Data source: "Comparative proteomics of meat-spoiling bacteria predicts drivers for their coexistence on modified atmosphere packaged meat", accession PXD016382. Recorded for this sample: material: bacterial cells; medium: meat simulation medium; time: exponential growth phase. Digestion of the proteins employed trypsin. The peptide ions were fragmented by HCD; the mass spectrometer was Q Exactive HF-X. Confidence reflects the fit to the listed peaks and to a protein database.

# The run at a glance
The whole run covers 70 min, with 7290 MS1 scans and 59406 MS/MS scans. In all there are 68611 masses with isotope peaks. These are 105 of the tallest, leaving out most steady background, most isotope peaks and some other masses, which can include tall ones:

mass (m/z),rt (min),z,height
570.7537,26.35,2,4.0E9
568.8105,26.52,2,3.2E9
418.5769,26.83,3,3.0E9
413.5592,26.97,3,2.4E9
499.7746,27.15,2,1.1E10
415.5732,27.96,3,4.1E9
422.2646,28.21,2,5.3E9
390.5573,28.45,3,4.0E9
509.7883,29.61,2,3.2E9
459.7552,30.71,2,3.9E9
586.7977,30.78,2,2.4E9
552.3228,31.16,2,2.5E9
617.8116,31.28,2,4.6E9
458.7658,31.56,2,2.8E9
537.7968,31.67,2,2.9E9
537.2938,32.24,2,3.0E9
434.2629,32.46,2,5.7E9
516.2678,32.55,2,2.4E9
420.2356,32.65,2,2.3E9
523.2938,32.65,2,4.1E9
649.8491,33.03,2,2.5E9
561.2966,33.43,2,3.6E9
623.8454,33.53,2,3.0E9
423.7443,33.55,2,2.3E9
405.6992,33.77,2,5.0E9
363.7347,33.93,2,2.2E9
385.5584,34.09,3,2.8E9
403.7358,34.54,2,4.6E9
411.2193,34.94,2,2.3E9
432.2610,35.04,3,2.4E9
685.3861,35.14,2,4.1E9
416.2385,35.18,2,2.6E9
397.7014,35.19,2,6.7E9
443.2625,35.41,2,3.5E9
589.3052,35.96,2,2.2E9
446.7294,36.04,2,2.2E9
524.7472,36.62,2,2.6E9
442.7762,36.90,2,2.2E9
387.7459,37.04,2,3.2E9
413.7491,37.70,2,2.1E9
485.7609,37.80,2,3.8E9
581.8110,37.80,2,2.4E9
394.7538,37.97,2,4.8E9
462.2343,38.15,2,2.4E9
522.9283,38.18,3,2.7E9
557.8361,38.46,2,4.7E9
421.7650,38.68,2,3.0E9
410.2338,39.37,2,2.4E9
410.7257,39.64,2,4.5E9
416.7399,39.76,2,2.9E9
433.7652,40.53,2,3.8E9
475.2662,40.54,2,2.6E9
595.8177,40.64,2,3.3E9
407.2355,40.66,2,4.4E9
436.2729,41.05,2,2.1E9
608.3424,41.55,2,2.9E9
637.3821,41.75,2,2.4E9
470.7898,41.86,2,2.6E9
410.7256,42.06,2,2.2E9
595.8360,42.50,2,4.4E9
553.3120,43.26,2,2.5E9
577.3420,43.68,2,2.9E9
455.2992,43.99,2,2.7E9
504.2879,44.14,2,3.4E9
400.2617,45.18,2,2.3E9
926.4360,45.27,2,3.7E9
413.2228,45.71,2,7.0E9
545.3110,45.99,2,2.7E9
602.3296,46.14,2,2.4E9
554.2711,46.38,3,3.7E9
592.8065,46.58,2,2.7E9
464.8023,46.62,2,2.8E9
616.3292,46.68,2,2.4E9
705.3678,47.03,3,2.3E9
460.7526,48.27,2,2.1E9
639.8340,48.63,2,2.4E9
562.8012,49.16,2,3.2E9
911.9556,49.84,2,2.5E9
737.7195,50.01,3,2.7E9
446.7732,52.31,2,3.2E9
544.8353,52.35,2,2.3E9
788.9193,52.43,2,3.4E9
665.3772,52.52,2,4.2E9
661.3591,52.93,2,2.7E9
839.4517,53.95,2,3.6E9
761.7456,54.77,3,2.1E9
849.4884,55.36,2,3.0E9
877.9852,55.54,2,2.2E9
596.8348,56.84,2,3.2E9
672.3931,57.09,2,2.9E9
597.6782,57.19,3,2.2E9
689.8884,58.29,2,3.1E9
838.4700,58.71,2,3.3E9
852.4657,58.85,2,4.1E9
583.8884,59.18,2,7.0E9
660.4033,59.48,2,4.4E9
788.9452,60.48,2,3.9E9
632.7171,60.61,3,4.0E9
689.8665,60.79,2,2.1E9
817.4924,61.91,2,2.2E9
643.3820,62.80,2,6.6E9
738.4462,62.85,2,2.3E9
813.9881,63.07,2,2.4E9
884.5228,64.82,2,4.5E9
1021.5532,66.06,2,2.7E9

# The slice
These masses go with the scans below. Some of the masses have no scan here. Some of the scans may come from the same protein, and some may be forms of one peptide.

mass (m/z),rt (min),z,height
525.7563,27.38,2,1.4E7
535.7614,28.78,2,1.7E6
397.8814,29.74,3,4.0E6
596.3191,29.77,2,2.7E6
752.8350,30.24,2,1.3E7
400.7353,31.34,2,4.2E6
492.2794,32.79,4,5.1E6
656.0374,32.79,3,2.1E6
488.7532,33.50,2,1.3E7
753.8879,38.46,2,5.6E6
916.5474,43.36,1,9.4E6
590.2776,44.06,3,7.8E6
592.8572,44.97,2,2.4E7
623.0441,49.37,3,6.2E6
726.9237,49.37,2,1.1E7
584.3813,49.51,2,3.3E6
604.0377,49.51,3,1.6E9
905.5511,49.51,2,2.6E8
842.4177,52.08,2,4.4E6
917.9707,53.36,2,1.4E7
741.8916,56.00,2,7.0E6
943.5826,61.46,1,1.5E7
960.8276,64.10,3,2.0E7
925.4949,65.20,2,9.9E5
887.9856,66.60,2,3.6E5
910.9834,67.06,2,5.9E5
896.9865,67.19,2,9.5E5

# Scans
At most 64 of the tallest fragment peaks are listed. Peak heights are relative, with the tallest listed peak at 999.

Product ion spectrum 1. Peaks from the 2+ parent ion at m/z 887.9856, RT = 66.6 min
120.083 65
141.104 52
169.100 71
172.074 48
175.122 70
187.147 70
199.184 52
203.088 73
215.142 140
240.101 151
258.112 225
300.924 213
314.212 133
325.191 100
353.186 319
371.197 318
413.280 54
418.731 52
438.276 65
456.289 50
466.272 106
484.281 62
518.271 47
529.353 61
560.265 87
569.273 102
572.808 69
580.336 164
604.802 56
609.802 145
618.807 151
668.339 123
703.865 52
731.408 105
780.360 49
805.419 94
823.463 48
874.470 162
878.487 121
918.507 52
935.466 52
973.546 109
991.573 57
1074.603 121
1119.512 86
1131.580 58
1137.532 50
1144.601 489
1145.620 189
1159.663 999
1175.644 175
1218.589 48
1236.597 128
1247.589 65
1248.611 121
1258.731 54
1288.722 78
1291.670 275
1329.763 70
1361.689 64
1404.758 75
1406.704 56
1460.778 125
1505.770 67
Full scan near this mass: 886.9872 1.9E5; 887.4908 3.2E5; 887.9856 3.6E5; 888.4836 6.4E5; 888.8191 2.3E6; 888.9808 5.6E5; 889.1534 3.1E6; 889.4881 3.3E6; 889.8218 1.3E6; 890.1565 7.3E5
Candidates:
* EQLIFPEISFDLVD[Dehydrated]K, probability 85%
Labelled peaks: 456.29 -> y4 | 805.42 -> y7 | 918.51 -> y8 | 1144.60 -> y10 | 572.81 -> y10^2+ | 1291.67 -> y11 | 1404.76 -> y12 | 823.46 -> y14^2+ | 258.11 -> b2 | 371.20 -> b3 | 484.28 -> b4 | 325.19 -> y3-H2O | 438.28 -> y4-H2O | 240.10 -> b2-H2O | 353.19 -> b3-H2O | 466.27 -> b4-H2O | 120.08 -> imm F

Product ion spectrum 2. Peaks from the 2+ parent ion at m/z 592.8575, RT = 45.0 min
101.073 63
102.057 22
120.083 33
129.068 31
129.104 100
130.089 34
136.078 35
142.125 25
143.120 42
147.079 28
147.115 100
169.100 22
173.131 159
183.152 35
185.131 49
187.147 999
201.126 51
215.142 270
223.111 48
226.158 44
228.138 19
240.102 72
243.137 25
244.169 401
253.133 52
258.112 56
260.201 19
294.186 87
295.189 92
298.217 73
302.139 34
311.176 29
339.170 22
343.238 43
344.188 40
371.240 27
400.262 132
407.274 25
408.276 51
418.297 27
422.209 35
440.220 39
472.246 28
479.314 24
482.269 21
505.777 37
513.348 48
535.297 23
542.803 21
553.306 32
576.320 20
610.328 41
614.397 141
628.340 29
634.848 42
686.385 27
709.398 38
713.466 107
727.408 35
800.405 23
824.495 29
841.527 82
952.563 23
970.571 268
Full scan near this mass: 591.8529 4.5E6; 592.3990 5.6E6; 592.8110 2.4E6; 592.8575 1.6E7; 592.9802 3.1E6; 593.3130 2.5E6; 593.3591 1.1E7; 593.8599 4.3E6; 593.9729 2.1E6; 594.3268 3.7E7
Candidates:
* TIEQVTIGVPK, probability 99%
Labelled peaks: 147.12 -> y1 | 244.17 -> y2 | 343.24 -> y3 | 400.26 -> y4 | 513.35 -> y5 | 614.40 -> y6 | 713.47 -> y7 | 841.53 -> y8 | 970.57 -> y9 | 215.14 -> b2 | 344.19 -> b3 | 472.25 -> b4 | 129.10 -> y1-H2O | 130.09 -> y1-NH3 | 226.16 -> y2-H2O | 824.50 -> y8-NH3 | 952.56 -> y9-H2O | 553.31 -> b5-H2O | 187.15 -> a2 | 173.13 -> int(VT-CO) | 201.13 -> int(VT) | 228.14 -> int(QV) | 240.10 -> int(EQ-H2O) | 243.14 -> int(IE) | 258.11 -> int(EQ) | 101.07 -> imm Q | 102.06 -> imm E

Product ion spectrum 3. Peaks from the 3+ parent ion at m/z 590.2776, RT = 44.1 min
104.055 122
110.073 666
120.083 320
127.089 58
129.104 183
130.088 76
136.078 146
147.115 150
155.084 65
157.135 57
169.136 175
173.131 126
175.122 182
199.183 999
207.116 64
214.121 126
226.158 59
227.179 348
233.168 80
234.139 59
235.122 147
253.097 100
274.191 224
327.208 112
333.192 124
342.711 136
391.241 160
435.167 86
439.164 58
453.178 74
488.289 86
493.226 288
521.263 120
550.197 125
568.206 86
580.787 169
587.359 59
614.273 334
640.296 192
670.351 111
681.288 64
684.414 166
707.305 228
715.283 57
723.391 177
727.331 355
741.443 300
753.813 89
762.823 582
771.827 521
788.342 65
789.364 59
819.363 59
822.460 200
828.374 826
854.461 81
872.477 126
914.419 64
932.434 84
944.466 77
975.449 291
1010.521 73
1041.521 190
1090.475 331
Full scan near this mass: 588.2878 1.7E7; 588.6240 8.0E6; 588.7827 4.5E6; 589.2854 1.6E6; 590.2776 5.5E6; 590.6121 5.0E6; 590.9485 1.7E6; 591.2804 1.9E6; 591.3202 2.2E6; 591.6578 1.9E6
Candidates:
* ILEGEHDFTSFC[Carbamidomethyl]SAR, probability 99%
Labelled peaks: 175.12 -> y1 | 333.19 -> y3 | 493.23 -> y4 | 640.30 -> y5 | 727.33 -> y6 | 828.37 -> y7 | 975.45 -> y8 | 1090.48 -> y9 | 614.27 -> y10^2+ | 707.31 -> y12^2+ | 771.83 -> y13^2+ | 227.18 -> b2 | 762.82 -> y13-H2O^2+ | 819.36 -> y14-H2O^2+ | 199.18 -> a2 | 253.10 -> int(HD) | 439.16 -> int(GEHD) | 453.18 -> int(EGEH) | 110.07 -> imm H | 120.08 -> imm F
Likely co-fragmented peptide: HPDFQYPFK (2+, m/z 589.80): 147.12 -> y1 | 235.12 -> b2 | 391.24 -> y3 | 788.34 -> b6 | 944.47 -> y7 | 1041.52 -> y8

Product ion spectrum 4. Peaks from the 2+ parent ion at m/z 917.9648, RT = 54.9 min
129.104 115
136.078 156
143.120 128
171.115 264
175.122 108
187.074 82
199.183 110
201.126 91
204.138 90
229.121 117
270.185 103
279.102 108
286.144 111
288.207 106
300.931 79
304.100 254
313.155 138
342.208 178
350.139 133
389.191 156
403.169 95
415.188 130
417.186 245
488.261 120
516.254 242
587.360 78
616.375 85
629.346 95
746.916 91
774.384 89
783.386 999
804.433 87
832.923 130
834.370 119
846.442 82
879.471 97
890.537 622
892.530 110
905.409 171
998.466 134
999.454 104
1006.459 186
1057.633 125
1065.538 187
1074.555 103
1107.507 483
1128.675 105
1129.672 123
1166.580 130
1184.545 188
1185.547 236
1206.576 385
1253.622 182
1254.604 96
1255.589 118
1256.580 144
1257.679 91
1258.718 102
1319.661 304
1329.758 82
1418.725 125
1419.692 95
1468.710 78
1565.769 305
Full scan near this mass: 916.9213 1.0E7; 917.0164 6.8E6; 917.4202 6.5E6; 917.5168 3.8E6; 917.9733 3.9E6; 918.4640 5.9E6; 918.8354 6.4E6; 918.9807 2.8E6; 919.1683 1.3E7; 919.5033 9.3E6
Candidates:
* GMDIVIVTTANTDEEAR, probability 90%
Labelled peaks: 175.12 -> y1 | 834.37 -> y7 | 905.41 -> y8 | 1006.46 -> y9 | 1107.51 -> y10 | 1206.58 -> y11 | 1319.66 -> y12 | 1418.73 -> y13 | 304.10 -> b3 | 417.19 -> b4 | 516.25 -> b5 | 629.35 -> b6 | 389.19 -> a4 | 488.26 -> a5

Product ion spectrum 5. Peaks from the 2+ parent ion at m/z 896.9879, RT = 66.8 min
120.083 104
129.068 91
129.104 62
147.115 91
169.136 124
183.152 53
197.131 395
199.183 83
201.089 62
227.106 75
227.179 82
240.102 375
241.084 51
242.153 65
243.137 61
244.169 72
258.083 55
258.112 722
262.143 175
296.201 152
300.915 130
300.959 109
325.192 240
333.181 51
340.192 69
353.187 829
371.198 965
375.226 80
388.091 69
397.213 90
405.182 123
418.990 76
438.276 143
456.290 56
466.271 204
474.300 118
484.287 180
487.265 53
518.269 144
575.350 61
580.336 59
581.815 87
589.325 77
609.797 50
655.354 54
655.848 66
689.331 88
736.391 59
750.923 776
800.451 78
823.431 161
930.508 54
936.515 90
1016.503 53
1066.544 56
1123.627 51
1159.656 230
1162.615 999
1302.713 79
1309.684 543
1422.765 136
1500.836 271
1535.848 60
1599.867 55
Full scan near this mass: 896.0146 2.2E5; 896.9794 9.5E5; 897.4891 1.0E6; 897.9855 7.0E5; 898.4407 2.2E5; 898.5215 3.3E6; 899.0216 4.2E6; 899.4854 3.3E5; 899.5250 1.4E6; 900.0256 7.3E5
Against scan 1, the neutral mass is about 18.00 Da heavier. Shared peaks include scan 1's b2, b3 and b4. Moved by the same mass, divided by the ion's charge: that scan's y4 to 474.30, y7 to 823.43, y8 to 936.52, y10 to 1162.62, y10^2+ to 581.82.
Candidates:
* EQLIFPEISFDLVDK, probability 99%
Labelled peaks: 147.12 -> y1 | 262.14 -> y2 | 474.30 -> y4 | 589.33 -> y5 | 736.39 -> y6 | 823.43 -> y7 | 936.52 -> y8 | 1162.62 -> y10 | 581.82 -> y10^2+ | 1309.68 -> y11 | 1422.77 -> y12 | 1535.85 -> y13 | 258.11 -> b2 | 371.20 -> b3 | 484.29 -> b4 | 129.10 -> y1-H2O | 456.29 -> y4-H2O | 240.10 -> b2-H2O | 241.08 -> b2-NH3 | 353.19 -> b3-H2O | 466.27 -> b4-H2O | 199.18 -> int(LI-CO) | 227.11 -> int(PE) | 227.18 -> int(LI) | 242.15 -> int(QL) | 243.14 -> int(EI) | 340.19 -> int(PEI) | 487.27 -> int(IFPE) | 120.08 -> imm F

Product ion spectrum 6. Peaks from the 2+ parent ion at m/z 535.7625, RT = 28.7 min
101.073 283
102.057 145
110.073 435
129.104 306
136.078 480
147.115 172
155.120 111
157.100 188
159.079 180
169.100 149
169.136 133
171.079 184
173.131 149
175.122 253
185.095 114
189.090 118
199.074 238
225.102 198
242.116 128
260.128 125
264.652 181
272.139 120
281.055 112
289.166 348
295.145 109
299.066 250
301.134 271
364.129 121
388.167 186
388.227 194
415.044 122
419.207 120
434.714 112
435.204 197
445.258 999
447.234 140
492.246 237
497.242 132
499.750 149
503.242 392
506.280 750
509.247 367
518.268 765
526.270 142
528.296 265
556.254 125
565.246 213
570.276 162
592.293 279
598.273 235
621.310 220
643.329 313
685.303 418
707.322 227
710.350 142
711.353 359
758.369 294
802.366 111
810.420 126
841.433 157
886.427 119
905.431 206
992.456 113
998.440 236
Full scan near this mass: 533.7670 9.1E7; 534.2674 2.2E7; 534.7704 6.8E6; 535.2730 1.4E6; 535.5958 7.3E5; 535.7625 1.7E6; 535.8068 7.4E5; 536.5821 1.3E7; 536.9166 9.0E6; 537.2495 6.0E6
Candidates:
* SPQHDPFSR, probability 99%
Labelled peaks: 175.12 -> y1 | 506.28 -> y4 | 621.31 -> y5 | 758.37 -> y6 | 886.43 -> y7 | 492.25 -> y8^2+ | 185.10 -> b2 | 565.25 -> b5 | 434.71 -> y7-H2O^2+ | 435.20 -> y7-NH3^2+ | 295.15 -> b3-H2O | 157.10 -> a2 | 101.07 -> imm Q | 110.07 -> imm H
Likely co-fragmented peptide: ESVYHSPTDM[Oxidation]GVNR (3+, m/z 536.58): 289.17 -> y2 | 445.26 -> y4 | 592.29 -> y5 | 707.32 -> y6 | 905.43 -> y8 | 992.46 -> y9

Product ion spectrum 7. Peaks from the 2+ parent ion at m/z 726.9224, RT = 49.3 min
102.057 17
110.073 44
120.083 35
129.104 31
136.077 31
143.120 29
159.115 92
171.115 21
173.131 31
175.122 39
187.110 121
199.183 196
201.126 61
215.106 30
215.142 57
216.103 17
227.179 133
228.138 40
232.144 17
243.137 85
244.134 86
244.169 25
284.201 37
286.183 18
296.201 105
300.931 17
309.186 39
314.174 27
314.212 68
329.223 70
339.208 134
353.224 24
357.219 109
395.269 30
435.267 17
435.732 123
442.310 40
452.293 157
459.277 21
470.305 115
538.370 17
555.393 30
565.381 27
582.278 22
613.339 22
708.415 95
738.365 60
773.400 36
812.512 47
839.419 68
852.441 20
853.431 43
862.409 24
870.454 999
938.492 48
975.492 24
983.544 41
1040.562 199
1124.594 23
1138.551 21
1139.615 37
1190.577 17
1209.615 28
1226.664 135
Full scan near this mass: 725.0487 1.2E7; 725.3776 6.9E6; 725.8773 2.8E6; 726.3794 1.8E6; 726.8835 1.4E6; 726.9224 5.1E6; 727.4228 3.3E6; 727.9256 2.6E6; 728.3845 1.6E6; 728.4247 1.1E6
Candidates:
* LISVGIPGQEINGR, probability 99%
Labelled peaks: 175.12 -> y1 | 232.14 -> y2 | 459.28 -> y4 | 773.40 -> y7 | 870.45 -> y8 | 435.73 -> y8^2+ | 983.54 -> y9 | 1040.56 -> y10 | 1226.66 -> y12 | 227.18 -> b2 | 314.21 -> b3 | 470.31 -> b5 | 852.44 -> y8-H2O | 853.43 -> y8-NH3 | 296.20 -> b3-H2O | 395.27 -> b4-H2O | 452.29 -> b5-H2O | 565.38 -> b6-H2O | 199.18 -> a2 | 442.31 -> a5 | 143.12 -> int(GI-CO) | 159.12 -> int(SV-CO) | 171.12 -> int(GI) | 173.13 -> int(IS-CO) | 187.11 -> int(SV) | 201.13 -> int(IS) | 215.14 -> int(EI-CO) | 228.14 -> int(IN) | 243.14 -> int(EI) | 244.13 -> int(SVG) | 357.22 -> int(ISVG) | 102.06 -> imm E

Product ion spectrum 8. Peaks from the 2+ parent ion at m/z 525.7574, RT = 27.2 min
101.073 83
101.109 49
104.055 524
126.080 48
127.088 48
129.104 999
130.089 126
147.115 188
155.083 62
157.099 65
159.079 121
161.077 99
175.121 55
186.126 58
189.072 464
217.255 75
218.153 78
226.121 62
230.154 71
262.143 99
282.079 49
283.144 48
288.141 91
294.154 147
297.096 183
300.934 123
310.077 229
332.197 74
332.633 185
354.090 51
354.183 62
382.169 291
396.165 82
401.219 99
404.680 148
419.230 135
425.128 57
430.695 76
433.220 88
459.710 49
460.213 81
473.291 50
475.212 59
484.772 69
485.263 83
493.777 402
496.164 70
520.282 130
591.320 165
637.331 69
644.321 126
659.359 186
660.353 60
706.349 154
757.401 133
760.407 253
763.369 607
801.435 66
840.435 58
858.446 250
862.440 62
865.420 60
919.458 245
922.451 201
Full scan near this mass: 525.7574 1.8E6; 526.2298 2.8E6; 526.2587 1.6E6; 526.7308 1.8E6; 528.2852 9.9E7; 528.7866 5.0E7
Candidates:
* MGVGDATSNAK, probability 99%
Labelled peaks: 147.12 -> y1 | 218.15 -> y2 | 332.20 -> y3 | 419.23 -> y4 | 520.28 -> y5 | 591.32 -> y6 | 706.35 -> y7 | 763.37 -> y8 | 862.44 -> y9 | 919.46 -> y10 | 189.07 -> b2 | 288.14 -> b3 | 129.10 -> y1-H2O | 130.09 -> y1-NH3 | 401.22 -> y4-H2O | 161.08 -> a2 | 101.11 -> imm K | 104.06 -> imm M

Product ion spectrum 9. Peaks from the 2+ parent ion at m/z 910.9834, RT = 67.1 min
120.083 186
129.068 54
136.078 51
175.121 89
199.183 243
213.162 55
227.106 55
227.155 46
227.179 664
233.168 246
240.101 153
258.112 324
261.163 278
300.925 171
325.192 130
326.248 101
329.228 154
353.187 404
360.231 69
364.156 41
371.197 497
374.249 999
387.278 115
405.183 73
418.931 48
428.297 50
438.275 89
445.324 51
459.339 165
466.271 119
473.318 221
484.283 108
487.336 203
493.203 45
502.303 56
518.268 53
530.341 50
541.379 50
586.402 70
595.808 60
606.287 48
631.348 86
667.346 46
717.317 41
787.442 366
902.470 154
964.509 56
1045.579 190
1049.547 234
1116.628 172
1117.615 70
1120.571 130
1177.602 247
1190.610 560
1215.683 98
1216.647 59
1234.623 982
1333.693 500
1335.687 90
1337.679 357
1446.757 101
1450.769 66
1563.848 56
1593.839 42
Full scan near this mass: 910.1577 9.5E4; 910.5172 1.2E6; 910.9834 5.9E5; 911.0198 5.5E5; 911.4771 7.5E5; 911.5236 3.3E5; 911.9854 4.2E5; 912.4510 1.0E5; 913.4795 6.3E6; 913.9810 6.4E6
Candidates:
* EQLIFPEIS[Formyl]FDLVDK, probability 25%
Labelled peaks: 964.51 -> y8 | 1190.61 -> y10 | 595.81 -> y10^2+ | 1337.68 -> y11 | 1450.77 -> y12 | 1563.85 -> y13 | 258.11 -> b2 | 371.20 -> b3 | 484.28 -> b4 | 631.35 -> b5 | 240.10 -> b2-H2O | 353.19 -> b3-H2O | 466.27 -> b4-H2O | 902.47 -> precursor-NH3^2+ | 374.25 -> int(LIF) | 717.32 -> int(PEIS[Formyl]FD) | 120.08 -> imm F

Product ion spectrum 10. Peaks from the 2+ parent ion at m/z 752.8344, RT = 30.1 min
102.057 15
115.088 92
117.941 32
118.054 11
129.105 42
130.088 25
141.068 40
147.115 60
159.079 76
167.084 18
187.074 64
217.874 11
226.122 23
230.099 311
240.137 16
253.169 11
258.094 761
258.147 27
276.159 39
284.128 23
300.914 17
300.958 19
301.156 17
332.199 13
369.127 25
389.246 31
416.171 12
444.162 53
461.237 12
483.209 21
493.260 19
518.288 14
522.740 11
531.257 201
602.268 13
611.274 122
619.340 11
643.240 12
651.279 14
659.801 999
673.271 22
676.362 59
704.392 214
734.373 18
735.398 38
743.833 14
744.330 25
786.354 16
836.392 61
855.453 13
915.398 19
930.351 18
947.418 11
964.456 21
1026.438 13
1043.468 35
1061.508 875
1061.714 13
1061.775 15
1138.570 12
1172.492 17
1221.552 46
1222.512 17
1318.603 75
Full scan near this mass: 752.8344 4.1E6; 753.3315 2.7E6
Candidates:
* GEPC[Carbamidomethyl]PQC[Carbamidomethyl]GTEIEK, probability 99%
Labelled peaks: 147.12 -> y1 | 276.16 -> y2 | 389.25 -> y3 | 518.29 -> y4 | 619.34 -> y5 | 676.36 -> y6 | 836.39 -> y7 | 964.46 -> y8 | 1061.51 -> y9 | 531.26 -> y9^2+ | 1221.55 -> y10 | 611.27 -> y10^2+ | 1318.60 -> y11 | 659.80 -> y11^2+ | 187.07 -> b2 | 284.13 -> b3 | 444.16 -> b4 | 129.11 -> y1-H2O | 130.09 -> y1-NH3 | 258.15 -> y2-H2O | 522.74 -> y9-NH3^2+ | 602.27 -> y10-H2O^2+ | 159.08 -> a2 | 743.83 -> precursor-H2O^2+ | 226.12 -> int(PQ) | 230.10 -> int(PC[Carbamidomethyl]-CO) | 258.09 -> int(PC[Carbamidomethyl]) | 483.21 -> int(PC[Carbamidomethyl]PQ) | 643.24 -> int(PC[Carbamidomethyl]PQC[Carbamidomethyl]) | 673.27 -> int(PQC[Carbamidomethyl]GTE) | 102.06 -> imm E | 744.33 -> precursor-H2O^2+ iso1

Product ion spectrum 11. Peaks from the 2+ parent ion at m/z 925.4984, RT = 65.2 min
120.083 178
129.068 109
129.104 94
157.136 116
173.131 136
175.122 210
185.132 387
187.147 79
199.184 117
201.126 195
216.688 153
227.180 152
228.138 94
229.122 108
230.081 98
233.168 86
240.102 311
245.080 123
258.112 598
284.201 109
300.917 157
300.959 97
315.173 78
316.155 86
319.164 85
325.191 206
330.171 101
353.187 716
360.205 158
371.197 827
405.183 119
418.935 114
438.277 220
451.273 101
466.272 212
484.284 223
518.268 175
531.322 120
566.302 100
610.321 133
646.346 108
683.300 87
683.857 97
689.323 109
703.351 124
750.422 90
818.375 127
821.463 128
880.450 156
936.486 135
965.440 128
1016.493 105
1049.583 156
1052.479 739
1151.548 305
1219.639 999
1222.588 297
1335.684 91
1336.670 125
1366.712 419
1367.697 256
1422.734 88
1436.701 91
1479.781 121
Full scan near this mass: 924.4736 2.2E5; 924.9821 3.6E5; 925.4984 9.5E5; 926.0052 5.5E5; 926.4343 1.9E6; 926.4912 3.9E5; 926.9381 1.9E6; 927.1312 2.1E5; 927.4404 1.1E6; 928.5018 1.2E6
Compared with scan 5, this peptide measures about 57.02 Da heavier. Shared peaks include that scan's b2, b3 and b4. Shifted by that mass: scan 5's y2 to 319.16, y4 to 531.32, y5 to 646.35, y7 to 880.45, y10 to 1219.64.
Candidates:
* EQLIFPEISFDLVD[Carbamidomethyl]K, probability 75%
Labelled peaks: 319.16 -> y2 | 531.32 -> y4 | 646.35 -> y5 | 880.45 -> y7 | 1219.64 -> y10 | 610.32 -> y10^2+ | 1366.71 -> y11 | 683.86 -> y11^2+ | 1479.78 -> y12 | 258.11 -> b2 | 371.20 -> b3 | 484.28 -> b4 | 129.10 -> y1-H2O | 240.10 -> b2-H2O | 353.19 -> b3-H2O | 466.27 -> b4-H2O | 173.13 -> int(IS-CO) | 199.18 -> int(LI-CO) | 201.13 -> int(IS) | 227.18 -> int(LI) | 229.12 -> int(DL) | 330.17 -> int(EIS) | 689.32 -> int(PEISFD) | 120.08 -> imm F

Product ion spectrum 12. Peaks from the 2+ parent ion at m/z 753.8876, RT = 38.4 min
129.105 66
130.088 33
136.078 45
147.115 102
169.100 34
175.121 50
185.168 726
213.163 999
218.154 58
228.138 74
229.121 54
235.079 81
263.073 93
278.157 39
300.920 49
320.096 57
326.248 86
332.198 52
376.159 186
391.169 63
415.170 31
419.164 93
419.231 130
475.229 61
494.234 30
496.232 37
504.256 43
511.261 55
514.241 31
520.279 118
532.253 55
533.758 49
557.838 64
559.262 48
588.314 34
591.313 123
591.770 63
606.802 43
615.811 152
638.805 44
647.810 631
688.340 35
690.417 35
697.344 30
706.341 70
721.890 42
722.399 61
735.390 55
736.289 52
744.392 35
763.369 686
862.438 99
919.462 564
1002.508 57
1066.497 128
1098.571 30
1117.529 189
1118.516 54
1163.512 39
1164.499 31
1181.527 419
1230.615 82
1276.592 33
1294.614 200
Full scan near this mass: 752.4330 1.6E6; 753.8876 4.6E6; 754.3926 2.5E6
Compared with scan 8, this peptide measures about 456.26 Da heavier. Shared peaks include that scan's y3, y4, y5, y6, y7, y8, y9 and y10.
Candidates:
* IVIN[Deamidated]M[Oxidation]GVGDATSNAK, probability 99%
Labelled peaks: 147.12 -> y1 | 218.15 -> y2 | 332.20 -> y3 | 419.23 -> y4 | 520.28 -> y5 | 591.31 -> y6 | 706.34 -> y7 | 763.37 -> y8 | 862.44 -> y9 | 919.46 -> y10 | 1066.50 -> y11 | 533.76 -> y11^2+ | 1181.53 -> y12 | 1294.61 -> y13 | 647.81 -> y13^2+ | 697.34 -> y14^2+ | 213.16 -> b2 | 326.25 -> b3 | 588.31 -> b5 | 129.11 -> y1-H2O | 130.09 -> y1-NH3 | 1117.53 -> y12-CH4SO | 1163.51 -> y12-H2O | 1164.50 -> y12-NH3 | 1230.62 -> y13-CH4SO | 1276.59 -> y13-H2O | 615.81 -> y13-CH4SO^2+ | 638.81 -> y13-H2O^2+ | 688.34 -> y14-H2O^2+ | 185.17 -> a2 | 721.89 -> precursor-CH4SO^2+ | 229.12 -> int(IN[Deamidated]) | 235.08 -> int(N[Deamidated]M[Oxidation]-CO) | 263.07 -> int(N[Deamidated]M[Oxidation]) | 320.10 -> int(N[Deamidated]M[Oxidation]G) | 376.16 -> int(IN[Deamidated]M[Oxidation]) | 419.16 -> int(N[Deamidated]M[Oxidation]GV) | 475.23 -> int(VIN[Deamidated]M[Oxidation])

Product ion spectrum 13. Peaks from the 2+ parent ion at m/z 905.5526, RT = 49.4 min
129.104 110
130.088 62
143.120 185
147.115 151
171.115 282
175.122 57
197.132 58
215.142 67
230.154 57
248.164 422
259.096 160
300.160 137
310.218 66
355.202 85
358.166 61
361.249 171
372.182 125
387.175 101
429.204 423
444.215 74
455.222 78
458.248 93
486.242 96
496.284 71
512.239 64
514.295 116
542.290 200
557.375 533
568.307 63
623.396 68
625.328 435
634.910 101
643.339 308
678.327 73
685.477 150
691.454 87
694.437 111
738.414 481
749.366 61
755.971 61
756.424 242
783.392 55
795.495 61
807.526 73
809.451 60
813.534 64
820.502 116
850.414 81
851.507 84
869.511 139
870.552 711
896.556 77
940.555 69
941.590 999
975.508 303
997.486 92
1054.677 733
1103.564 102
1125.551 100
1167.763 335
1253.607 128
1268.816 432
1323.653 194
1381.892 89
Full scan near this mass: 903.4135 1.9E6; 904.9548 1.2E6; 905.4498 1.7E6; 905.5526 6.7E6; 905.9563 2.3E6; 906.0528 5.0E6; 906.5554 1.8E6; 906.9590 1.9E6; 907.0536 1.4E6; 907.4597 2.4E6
Candidates:
* AVEELTLIAGQKPVITK, probability 99%
Labelled peaks: 147.12 -> y1 | 248.16 -> y2 | 361.25 -> y3 | 557.38 -> y5 | 685.48 -> y6 | 813.53 -> y7 | 870.55 -> y8 | 941.59 -> y9 | 1054.68 -> y10 | 1167.76 -> y11 | 1268.82 -> y12 | 634.91 -> y12^2+ | 1381.89 -> y13 | 691.45 -> y13^2+ | 755.97 -> y14^2+ | 820.50 -> y15^2+ | 171.12 -> b2 | 300.16 -> b3 | 429.20 -> b4 | 542.29 -> b5 | 643.34 -> b6 | 756.42 -> b7 | 869.51 -> b8 | 940.56 -> b9 | 129.10 -> y1-H2O | 130.09 -> y1-NH3 | 230.15 -> y2-H2O | 625.33 -> b6-H2O | 738.41 -> b7-H2O | 851.51 -> b8-H2O | 143.12 -> a2 | 514.30 -> a5 | 197.13 -> int(PV) | 215.14 -> int(LT) | 259.10 -> int(EE) | 310.22 -> int(PVI) | 358.17 -> int(VEE) | 372.18 -> int(EEL)
Likely co-fragmented peptide: MPSAVGYQPTLATEMGR (2+, m/z 904.95): 175.12 -> y1 | 387.18 -> b4 | 486.24 -> b5 | 975.51 -> y9 | 1103.56 -> y10 | 1323.65 -> y12

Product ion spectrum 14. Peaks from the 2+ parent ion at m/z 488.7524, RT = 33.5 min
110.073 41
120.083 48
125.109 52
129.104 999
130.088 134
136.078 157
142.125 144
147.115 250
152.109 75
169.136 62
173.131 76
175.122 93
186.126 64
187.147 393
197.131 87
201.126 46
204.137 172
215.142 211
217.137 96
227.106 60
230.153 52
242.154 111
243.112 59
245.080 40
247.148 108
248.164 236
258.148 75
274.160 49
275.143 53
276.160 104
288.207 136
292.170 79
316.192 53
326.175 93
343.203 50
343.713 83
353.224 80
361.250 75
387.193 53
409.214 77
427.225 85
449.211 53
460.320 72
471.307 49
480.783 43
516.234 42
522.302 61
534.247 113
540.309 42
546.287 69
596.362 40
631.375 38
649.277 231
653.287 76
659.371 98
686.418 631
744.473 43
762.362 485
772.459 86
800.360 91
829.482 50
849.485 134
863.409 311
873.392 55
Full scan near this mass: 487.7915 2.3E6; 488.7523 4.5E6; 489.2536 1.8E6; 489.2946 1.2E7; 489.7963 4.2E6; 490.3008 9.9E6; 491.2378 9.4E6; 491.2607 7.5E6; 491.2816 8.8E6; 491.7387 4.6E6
Candidates:
* LTLDEEEK, probability 99%
Labelled peaks: 147.12 -> y1 | 276.16 -> y2 | 534.25 -> y4 | 649.28 -> y5 | 762.36 -> y6 | 863.41 -> y7 | 215.14 -> b2 | 129.10 -> y1-H2O | 130.09 -> y1-NH3 | 258.15 -> y2-H2O | 387.19 -> y3-H2O | 516.23 -> y4-H2O | 197.13 -> b2-H2O | 187.15 -> a2
Likely co-fragmented peptide: KYPEVTIK (2+, m/z 489.29): 292.17 -> b2 | 361.25 -> y3 | 460.32 -> y4 | 686.42 -> y6 | 849.49 -> y7

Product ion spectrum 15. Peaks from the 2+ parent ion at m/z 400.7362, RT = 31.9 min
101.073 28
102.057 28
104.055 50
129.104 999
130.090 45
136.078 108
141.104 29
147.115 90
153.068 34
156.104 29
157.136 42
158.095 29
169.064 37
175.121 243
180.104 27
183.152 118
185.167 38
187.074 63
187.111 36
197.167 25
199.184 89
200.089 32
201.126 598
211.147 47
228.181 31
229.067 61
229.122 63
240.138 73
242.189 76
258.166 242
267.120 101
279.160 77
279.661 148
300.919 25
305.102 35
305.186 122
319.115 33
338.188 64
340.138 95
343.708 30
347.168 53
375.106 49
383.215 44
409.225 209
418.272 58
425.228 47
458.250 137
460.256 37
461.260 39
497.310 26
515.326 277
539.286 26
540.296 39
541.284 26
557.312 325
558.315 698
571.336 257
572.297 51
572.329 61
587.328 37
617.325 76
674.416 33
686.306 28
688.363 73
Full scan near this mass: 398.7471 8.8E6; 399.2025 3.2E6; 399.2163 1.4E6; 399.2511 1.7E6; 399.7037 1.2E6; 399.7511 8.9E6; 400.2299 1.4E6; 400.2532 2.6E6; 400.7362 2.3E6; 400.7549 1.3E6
Candidates:
* EGVPIGTK, probability 99%
Labelled peaks: 147.12 -> y1 | 305.19 -> y3 | 418.27 -> y4 | 515.33 -> y5 | 258.17 -> y5^2+ | 187.07 -> b2 | 129.10 -> y1-H2O | 130.09 -> y1-NH3 | 201.13 -> y4-NH3^2+ | 497.31 -> y5-H2O | 169.06 -> b2-H2O | 102.06 -> a1

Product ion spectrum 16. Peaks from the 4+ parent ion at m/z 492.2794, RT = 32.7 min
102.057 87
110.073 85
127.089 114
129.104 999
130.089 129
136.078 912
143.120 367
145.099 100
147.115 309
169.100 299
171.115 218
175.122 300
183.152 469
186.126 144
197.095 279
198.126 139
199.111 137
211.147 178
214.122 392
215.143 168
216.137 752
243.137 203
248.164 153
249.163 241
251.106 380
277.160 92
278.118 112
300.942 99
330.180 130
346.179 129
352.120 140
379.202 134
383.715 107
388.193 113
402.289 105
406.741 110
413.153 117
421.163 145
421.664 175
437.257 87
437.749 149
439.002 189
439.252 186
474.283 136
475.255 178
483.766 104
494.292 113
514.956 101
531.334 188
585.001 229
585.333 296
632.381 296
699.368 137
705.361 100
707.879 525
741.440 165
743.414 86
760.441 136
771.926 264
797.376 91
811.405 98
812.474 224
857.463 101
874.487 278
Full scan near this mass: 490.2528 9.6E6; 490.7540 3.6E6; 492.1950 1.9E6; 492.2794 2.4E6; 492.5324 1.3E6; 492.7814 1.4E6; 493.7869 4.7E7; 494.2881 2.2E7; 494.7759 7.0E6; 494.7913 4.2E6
Candidates:
* VNPIKPSNELNQTEVKR, probability 99%
Labelled peaks: 175.12 -> y1 | 402.29 -> y3 | 531.33 -> y4 | 632.38 -> y5 | 760.44 -> y6 | 874.49 -> y7 | 437.75 -> y7^2+ | 494.29 -> y8^2+ | 707.88 -> y12^2+ | 771.93 -> y13^2+ | 514.96 -> y13^3+ | 585.00 -> y15^3+ | 439.00 -> y15^4+ | 214.12 -> b2 | 743.41 -> y6-NH3 | 857.46 -> y7-NH3 | 699.37 -> y12-NH3^2+ | 197.10 -> b2-NH3 | 186.13 -> a2 | 102.06 -> imm E | 439.25 -> y15^4+ iso1 | 585.33 -> y15^3+ iso1

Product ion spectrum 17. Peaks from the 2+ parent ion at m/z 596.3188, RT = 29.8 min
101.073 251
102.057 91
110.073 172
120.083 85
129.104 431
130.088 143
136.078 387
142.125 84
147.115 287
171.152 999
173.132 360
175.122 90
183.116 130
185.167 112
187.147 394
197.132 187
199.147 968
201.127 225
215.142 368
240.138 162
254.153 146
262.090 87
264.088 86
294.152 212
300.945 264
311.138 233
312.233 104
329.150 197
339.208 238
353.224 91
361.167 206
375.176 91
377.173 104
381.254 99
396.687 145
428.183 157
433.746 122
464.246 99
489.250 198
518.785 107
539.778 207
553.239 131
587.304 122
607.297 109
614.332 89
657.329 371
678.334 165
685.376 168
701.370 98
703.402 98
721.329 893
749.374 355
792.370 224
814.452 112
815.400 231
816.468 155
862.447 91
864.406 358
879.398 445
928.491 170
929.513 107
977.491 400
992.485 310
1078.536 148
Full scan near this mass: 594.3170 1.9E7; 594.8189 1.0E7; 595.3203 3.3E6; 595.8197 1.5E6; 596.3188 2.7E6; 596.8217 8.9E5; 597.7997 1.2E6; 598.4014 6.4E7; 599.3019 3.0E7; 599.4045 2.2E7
Against scan 14, this peptide measures about 215.13 Da heavier. The peaks in common include that scan's b2 and y1. Moved by the same mass: that scan's y4 to 749.37 (y6 here), y5 to 864.41 (y7 here), y6 to 977.49 (y8 here), y7 to 1078.54 (y9 here).
Candidates:
* LTLDEEEKSK, probability 95%
Labelled peaks: 147.12 -> y1 | 749.37 -> y6 | 864.41 -> y7 | 977.49 -> y8 | 489.25 -> y8^2+ | 1078.54 -> y9 | 539.78 -> y9^2+ | 215.14 -> b2 | 129.10 -> y1-H2O | 130.09 -> y1-NH3 | 197.13 -> b2-H2O | 187.15 -> a2 | 587.30 -> precursor-H2O^2+ | 102.06 -> imm E
Likely co-fragmented peptide: VVISAPASGDM[Oxidation]K (2+, m/z 595.81): 199.15 -> b2 | 294.15 -> y2 | 312.23 -> b3 | 553.24 -> y5 | 721.33 -> y7 | 792.37 -> y8 | 879.40 -> y9 | 992.49 -> y10

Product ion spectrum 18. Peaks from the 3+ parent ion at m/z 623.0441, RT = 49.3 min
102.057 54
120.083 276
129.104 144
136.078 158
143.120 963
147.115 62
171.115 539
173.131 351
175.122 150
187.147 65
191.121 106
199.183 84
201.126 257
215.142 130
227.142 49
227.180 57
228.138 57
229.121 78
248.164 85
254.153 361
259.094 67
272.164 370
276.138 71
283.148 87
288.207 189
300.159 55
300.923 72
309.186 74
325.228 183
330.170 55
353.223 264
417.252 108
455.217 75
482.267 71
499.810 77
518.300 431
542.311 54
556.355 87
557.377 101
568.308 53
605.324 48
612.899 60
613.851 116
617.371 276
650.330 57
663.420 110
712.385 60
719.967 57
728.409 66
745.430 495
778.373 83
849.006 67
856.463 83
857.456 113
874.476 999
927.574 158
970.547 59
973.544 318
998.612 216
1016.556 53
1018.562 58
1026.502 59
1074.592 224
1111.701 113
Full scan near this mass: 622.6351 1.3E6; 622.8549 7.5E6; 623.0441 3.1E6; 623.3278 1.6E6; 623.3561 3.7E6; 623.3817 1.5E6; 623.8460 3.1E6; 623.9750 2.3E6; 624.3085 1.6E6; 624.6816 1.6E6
Against scan 13, the neutral mass is about 57.02 Da heavier. The peaks in common include that scan's b2, b3, y1, y2 and y5. Shifted by that mass, divided by the ion's charge: that scan's y8 to 927.57, y9 to 998.61, y10 to 1111.70, y12^2+ to 663.42, y13^2+ to 719.97.
Candidates:
* AVEELTLIAGQK[Carbamidomethyl]PVITK, probability 70%
Labelled peaks: 147.12 -> y1 | 248.16 -> y2 | 557.38 -> y5 | 927.57 -> y8 | 998.61 -> y9 | 499.81 -> y9^2+ | 1111.70 -> y10 | 556.36 -> y10^2+ | 612.90 -> y11^2+ | 663.42 -> y12^2+ | 719.97 -> y13^2+ | 849.01 -> y15^2+ | 171.12 -> b2 | 300.16 -> b3 | 129.10 -> y1-H2O | 745.43 -> b14-NH3^2+ | 143.12 -> a2 | 272.16 -> a3 | 617.37 -> precursor-NH3^3+ | 102.06 -> imm E

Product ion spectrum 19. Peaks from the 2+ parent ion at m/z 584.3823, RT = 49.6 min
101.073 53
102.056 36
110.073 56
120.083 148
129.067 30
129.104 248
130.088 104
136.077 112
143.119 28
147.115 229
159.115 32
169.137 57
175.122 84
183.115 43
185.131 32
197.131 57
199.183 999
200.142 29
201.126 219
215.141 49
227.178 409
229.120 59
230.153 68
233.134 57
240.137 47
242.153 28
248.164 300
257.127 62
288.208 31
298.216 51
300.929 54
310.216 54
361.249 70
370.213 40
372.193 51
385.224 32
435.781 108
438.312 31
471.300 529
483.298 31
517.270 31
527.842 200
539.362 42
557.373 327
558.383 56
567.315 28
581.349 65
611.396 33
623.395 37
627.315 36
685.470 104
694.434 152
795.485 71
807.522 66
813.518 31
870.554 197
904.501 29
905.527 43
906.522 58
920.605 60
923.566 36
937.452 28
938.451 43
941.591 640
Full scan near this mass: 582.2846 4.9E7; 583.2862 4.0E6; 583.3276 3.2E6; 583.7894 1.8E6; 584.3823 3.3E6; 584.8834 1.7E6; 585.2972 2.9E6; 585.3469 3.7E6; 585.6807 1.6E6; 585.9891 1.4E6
Against scan 13, the neutral mass is about 642.34 Da lighter. The two peak together, so the shorter may have broken off the longer in the ion source. The peaks in common include scan 13's y1, y2, y3, y5, y6, y8 and y9. Moved by the same mass: scan 13's b9 to 298.22 (b3 here).
Candidates:
* LIAGQKPVITK, probability 99%
Labelled peaks: 147.12 -> y1 | 248.16 -> y2 | 361.25 -> y3 | 557.37 -> y5 | 685.47 -> y6 | 870.55 -> y8 | 435.78 -> y8^2+ | 941.59 -> y9 | 471.30 -> y9^2+ | 527.84 -> y10^2+ | 227.18 -> b2 | 298.22 -> b3 | 483.30 -> b5 | 611.40 -> b6 | 807.52 -> b8 | 920.61 -> b9 | 129.10 -> y1-H2O | 130.09 -> y1-NH3 | 230.15 -> y2-H2O | 539.36 -> y5-H2O | 199.18 -> a2 | 129.07 -> int(AG) | 169.14 -> int(PV-CO) | 185.13 -> int(IA) | 197.13 -> int(PV) | 215.14 -> int(IT) | 242.15 -> int(IAG) | 257.13 -> int(AGQ) | 310.22 -> int(PVI) | 370.21 -> int(IAGQ) | 385.22 -> int(AGQK) | 438.31 -> int(KPVI) | 101.07 -> imm Q

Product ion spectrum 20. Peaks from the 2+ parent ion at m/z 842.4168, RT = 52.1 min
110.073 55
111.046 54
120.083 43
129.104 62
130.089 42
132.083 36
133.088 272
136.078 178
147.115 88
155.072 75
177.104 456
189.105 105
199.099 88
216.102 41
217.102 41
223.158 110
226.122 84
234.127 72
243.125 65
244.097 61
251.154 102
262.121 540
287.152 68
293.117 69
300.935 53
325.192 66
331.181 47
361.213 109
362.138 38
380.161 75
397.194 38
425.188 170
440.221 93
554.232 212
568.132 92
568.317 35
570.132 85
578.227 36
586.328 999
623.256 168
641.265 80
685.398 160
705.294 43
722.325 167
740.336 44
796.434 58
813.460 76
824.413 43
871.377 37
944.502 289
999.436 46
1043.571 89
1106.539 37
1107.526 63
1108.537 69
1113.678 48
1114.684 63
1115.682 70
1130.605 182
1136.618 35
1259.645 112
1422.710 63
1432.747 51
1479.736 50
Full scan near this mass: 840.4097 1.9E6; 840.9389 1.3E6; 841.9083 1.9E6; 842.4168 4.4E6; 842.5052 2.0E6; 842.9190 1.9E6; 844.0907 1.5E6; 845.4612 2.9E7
Candidates:
* [Carbamidomethyl]-FGYESVMQVPQVDK, probability 90%
Labelled peaks: 147.12 -> y1 | 361.21 -> y3 | 586.33 -> y5 | 685.40 -> y6 | 813.46 -> y7 | 944.50 -> y8 | 1043.57 -> y9 | 1130.61 -> y10 | 1259.65 -> y11 | 1422.71 -> y12 | 1479.74 -> y13 | 262.12 -> b2 | 425.19 -> b3 | 554.23 -> b4 | 641.27 -> b5 | 740.34 -> b6 | 871.38 -> b7 | 999.44 -> b8 | 129.10 -> y1-H2O | 130.09 -> y1-NH3 | 568.32 -> y5-H2O | 796.43 -> y7-NH3 | 623.26 -> b5-H2O | 722.33 -> b6-H2O | 177.10 -> a1 | 234.13 -> a2 | 397.19 -> a3 | 226.12 -> int(PQ) | 293.12 -> int(YE) | 325.19 -> int(QVP) | 440.22 -> int(PQVD) | 120.08 -> imm F | 136.08 -> imm Y

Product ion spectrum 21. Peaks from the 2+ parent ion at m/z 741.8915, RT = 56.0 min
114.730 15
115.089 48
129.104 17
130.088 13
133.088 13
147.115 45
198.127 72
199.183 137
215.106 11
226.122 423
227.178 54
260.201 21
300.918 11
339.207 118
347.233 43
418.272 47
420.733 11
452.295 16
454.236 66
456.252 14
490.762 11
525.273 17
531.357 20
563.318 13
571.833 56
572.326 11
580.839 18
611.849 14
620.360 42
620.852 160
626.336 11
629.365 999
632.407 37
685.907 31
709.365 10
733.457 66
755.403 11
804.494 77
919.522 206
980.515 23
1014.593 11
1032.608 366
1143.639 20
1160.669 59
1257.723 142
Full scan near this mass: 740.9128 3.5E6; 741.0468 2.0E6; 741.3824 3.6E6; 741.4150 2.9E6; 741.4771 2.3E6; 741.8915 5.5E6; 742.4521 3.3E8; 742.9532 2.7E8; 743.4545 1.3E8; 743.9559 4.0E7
Candidates: no confident match

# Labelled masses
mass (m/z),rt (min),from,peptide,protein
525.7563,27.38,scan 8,MGVGDATSNAK,rplE
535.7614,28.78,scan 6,SPQHDPFSR,truA
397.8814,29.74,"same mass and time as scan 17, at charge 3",LTLDEEEKSK,mutM
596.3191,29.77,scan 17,LTLDEEEKSK,mutM
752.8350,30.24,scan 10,GEPC[Carbamidomethyl]PQC[Carbamidomethyl]GTEIEK,mutM
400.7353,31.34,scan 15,EGVPIGTK,rplE
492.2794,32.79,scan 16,VNPIKPSNELNQTEVKR,mutM
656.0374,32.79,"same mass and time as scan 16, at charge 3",VNPIKPSNELNQTEVKR,mutM
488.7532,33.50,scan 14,LTLDEEEK,mutM
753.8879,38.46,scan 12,IVIN[Deamidated]M[Oxidation]GVGDATSNAK,rplE
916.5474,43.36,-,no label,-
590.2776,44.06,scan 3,ILEGEHDFTSFC[Carbamidomethyl]SAR,truA
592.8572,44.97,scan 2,TIEQVTIGVPK,mutM
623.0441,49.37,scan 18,AVEELTLIAGQK[Carbamidomethyl]PVITK (uncertain),"rplE, if the peptide is right"
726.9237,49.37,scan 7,LISVGIPGQEINGR,"Putative transcriptional regulator/sugar kinase, ROK familly (A0A1D2LPF9)"
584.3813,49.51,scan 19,LIAGQKPVITK,rplE
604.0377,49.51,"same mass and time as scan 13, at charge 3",AVEELTLIAGQKPVITK,rplE
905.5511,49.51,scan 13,AVEELTLIAGQKPVITK,rplE
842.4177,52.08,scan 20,[Carbamidomethyl]-FGYESVMQVPQVDK,rplE
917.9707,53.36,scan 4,GMDIVIVTTANTDEEAR,rplE
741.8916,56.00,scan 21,no label,-
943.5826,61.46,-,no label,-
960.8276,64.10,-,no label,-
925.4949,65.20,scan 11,EQLIFPEISFDLVD[Carbamidomethyl]K (uncertain),"rplE, if the peptide is right"
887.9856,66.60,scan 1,EQLIFPEISFDLVD[Dehydrated]K,rplE
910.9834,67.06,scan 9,EQLIFPEIS[Formyl]FDLVDK (only a guess),"rplE, if the peptide is right"
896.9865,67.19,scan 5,EQLIFPEISFDLVDK,rplE

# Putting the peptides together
- Scans 1, 4, 5, 8, 12, 13, 15, 19 and 20: 8 peptides of Large ribosomal subunit protein uL5 (rplE, A0A1D2KUG4). These scans cover residues 20-48, 53-69, 81-88, 134-148 and 151-167 of its 179 residues. Scans 9, 11 and 18 may belong here too.
- Scans 2, 10, 14, 16 and 17: 5 peptides of Formamidopyrimidine-DNA glycosylase (mutM, A0A1D2JZZ8). These scans cover residues 22-32, 82-91, 185-201 and 245-257 of its 277 residues.
- Scans 3 and 6: 2 peptides of tRNA pseudouridine synthase A (truA, A0A2X0RTB3). These scans cover residues 118-126 and 147-161 of its 252 residues.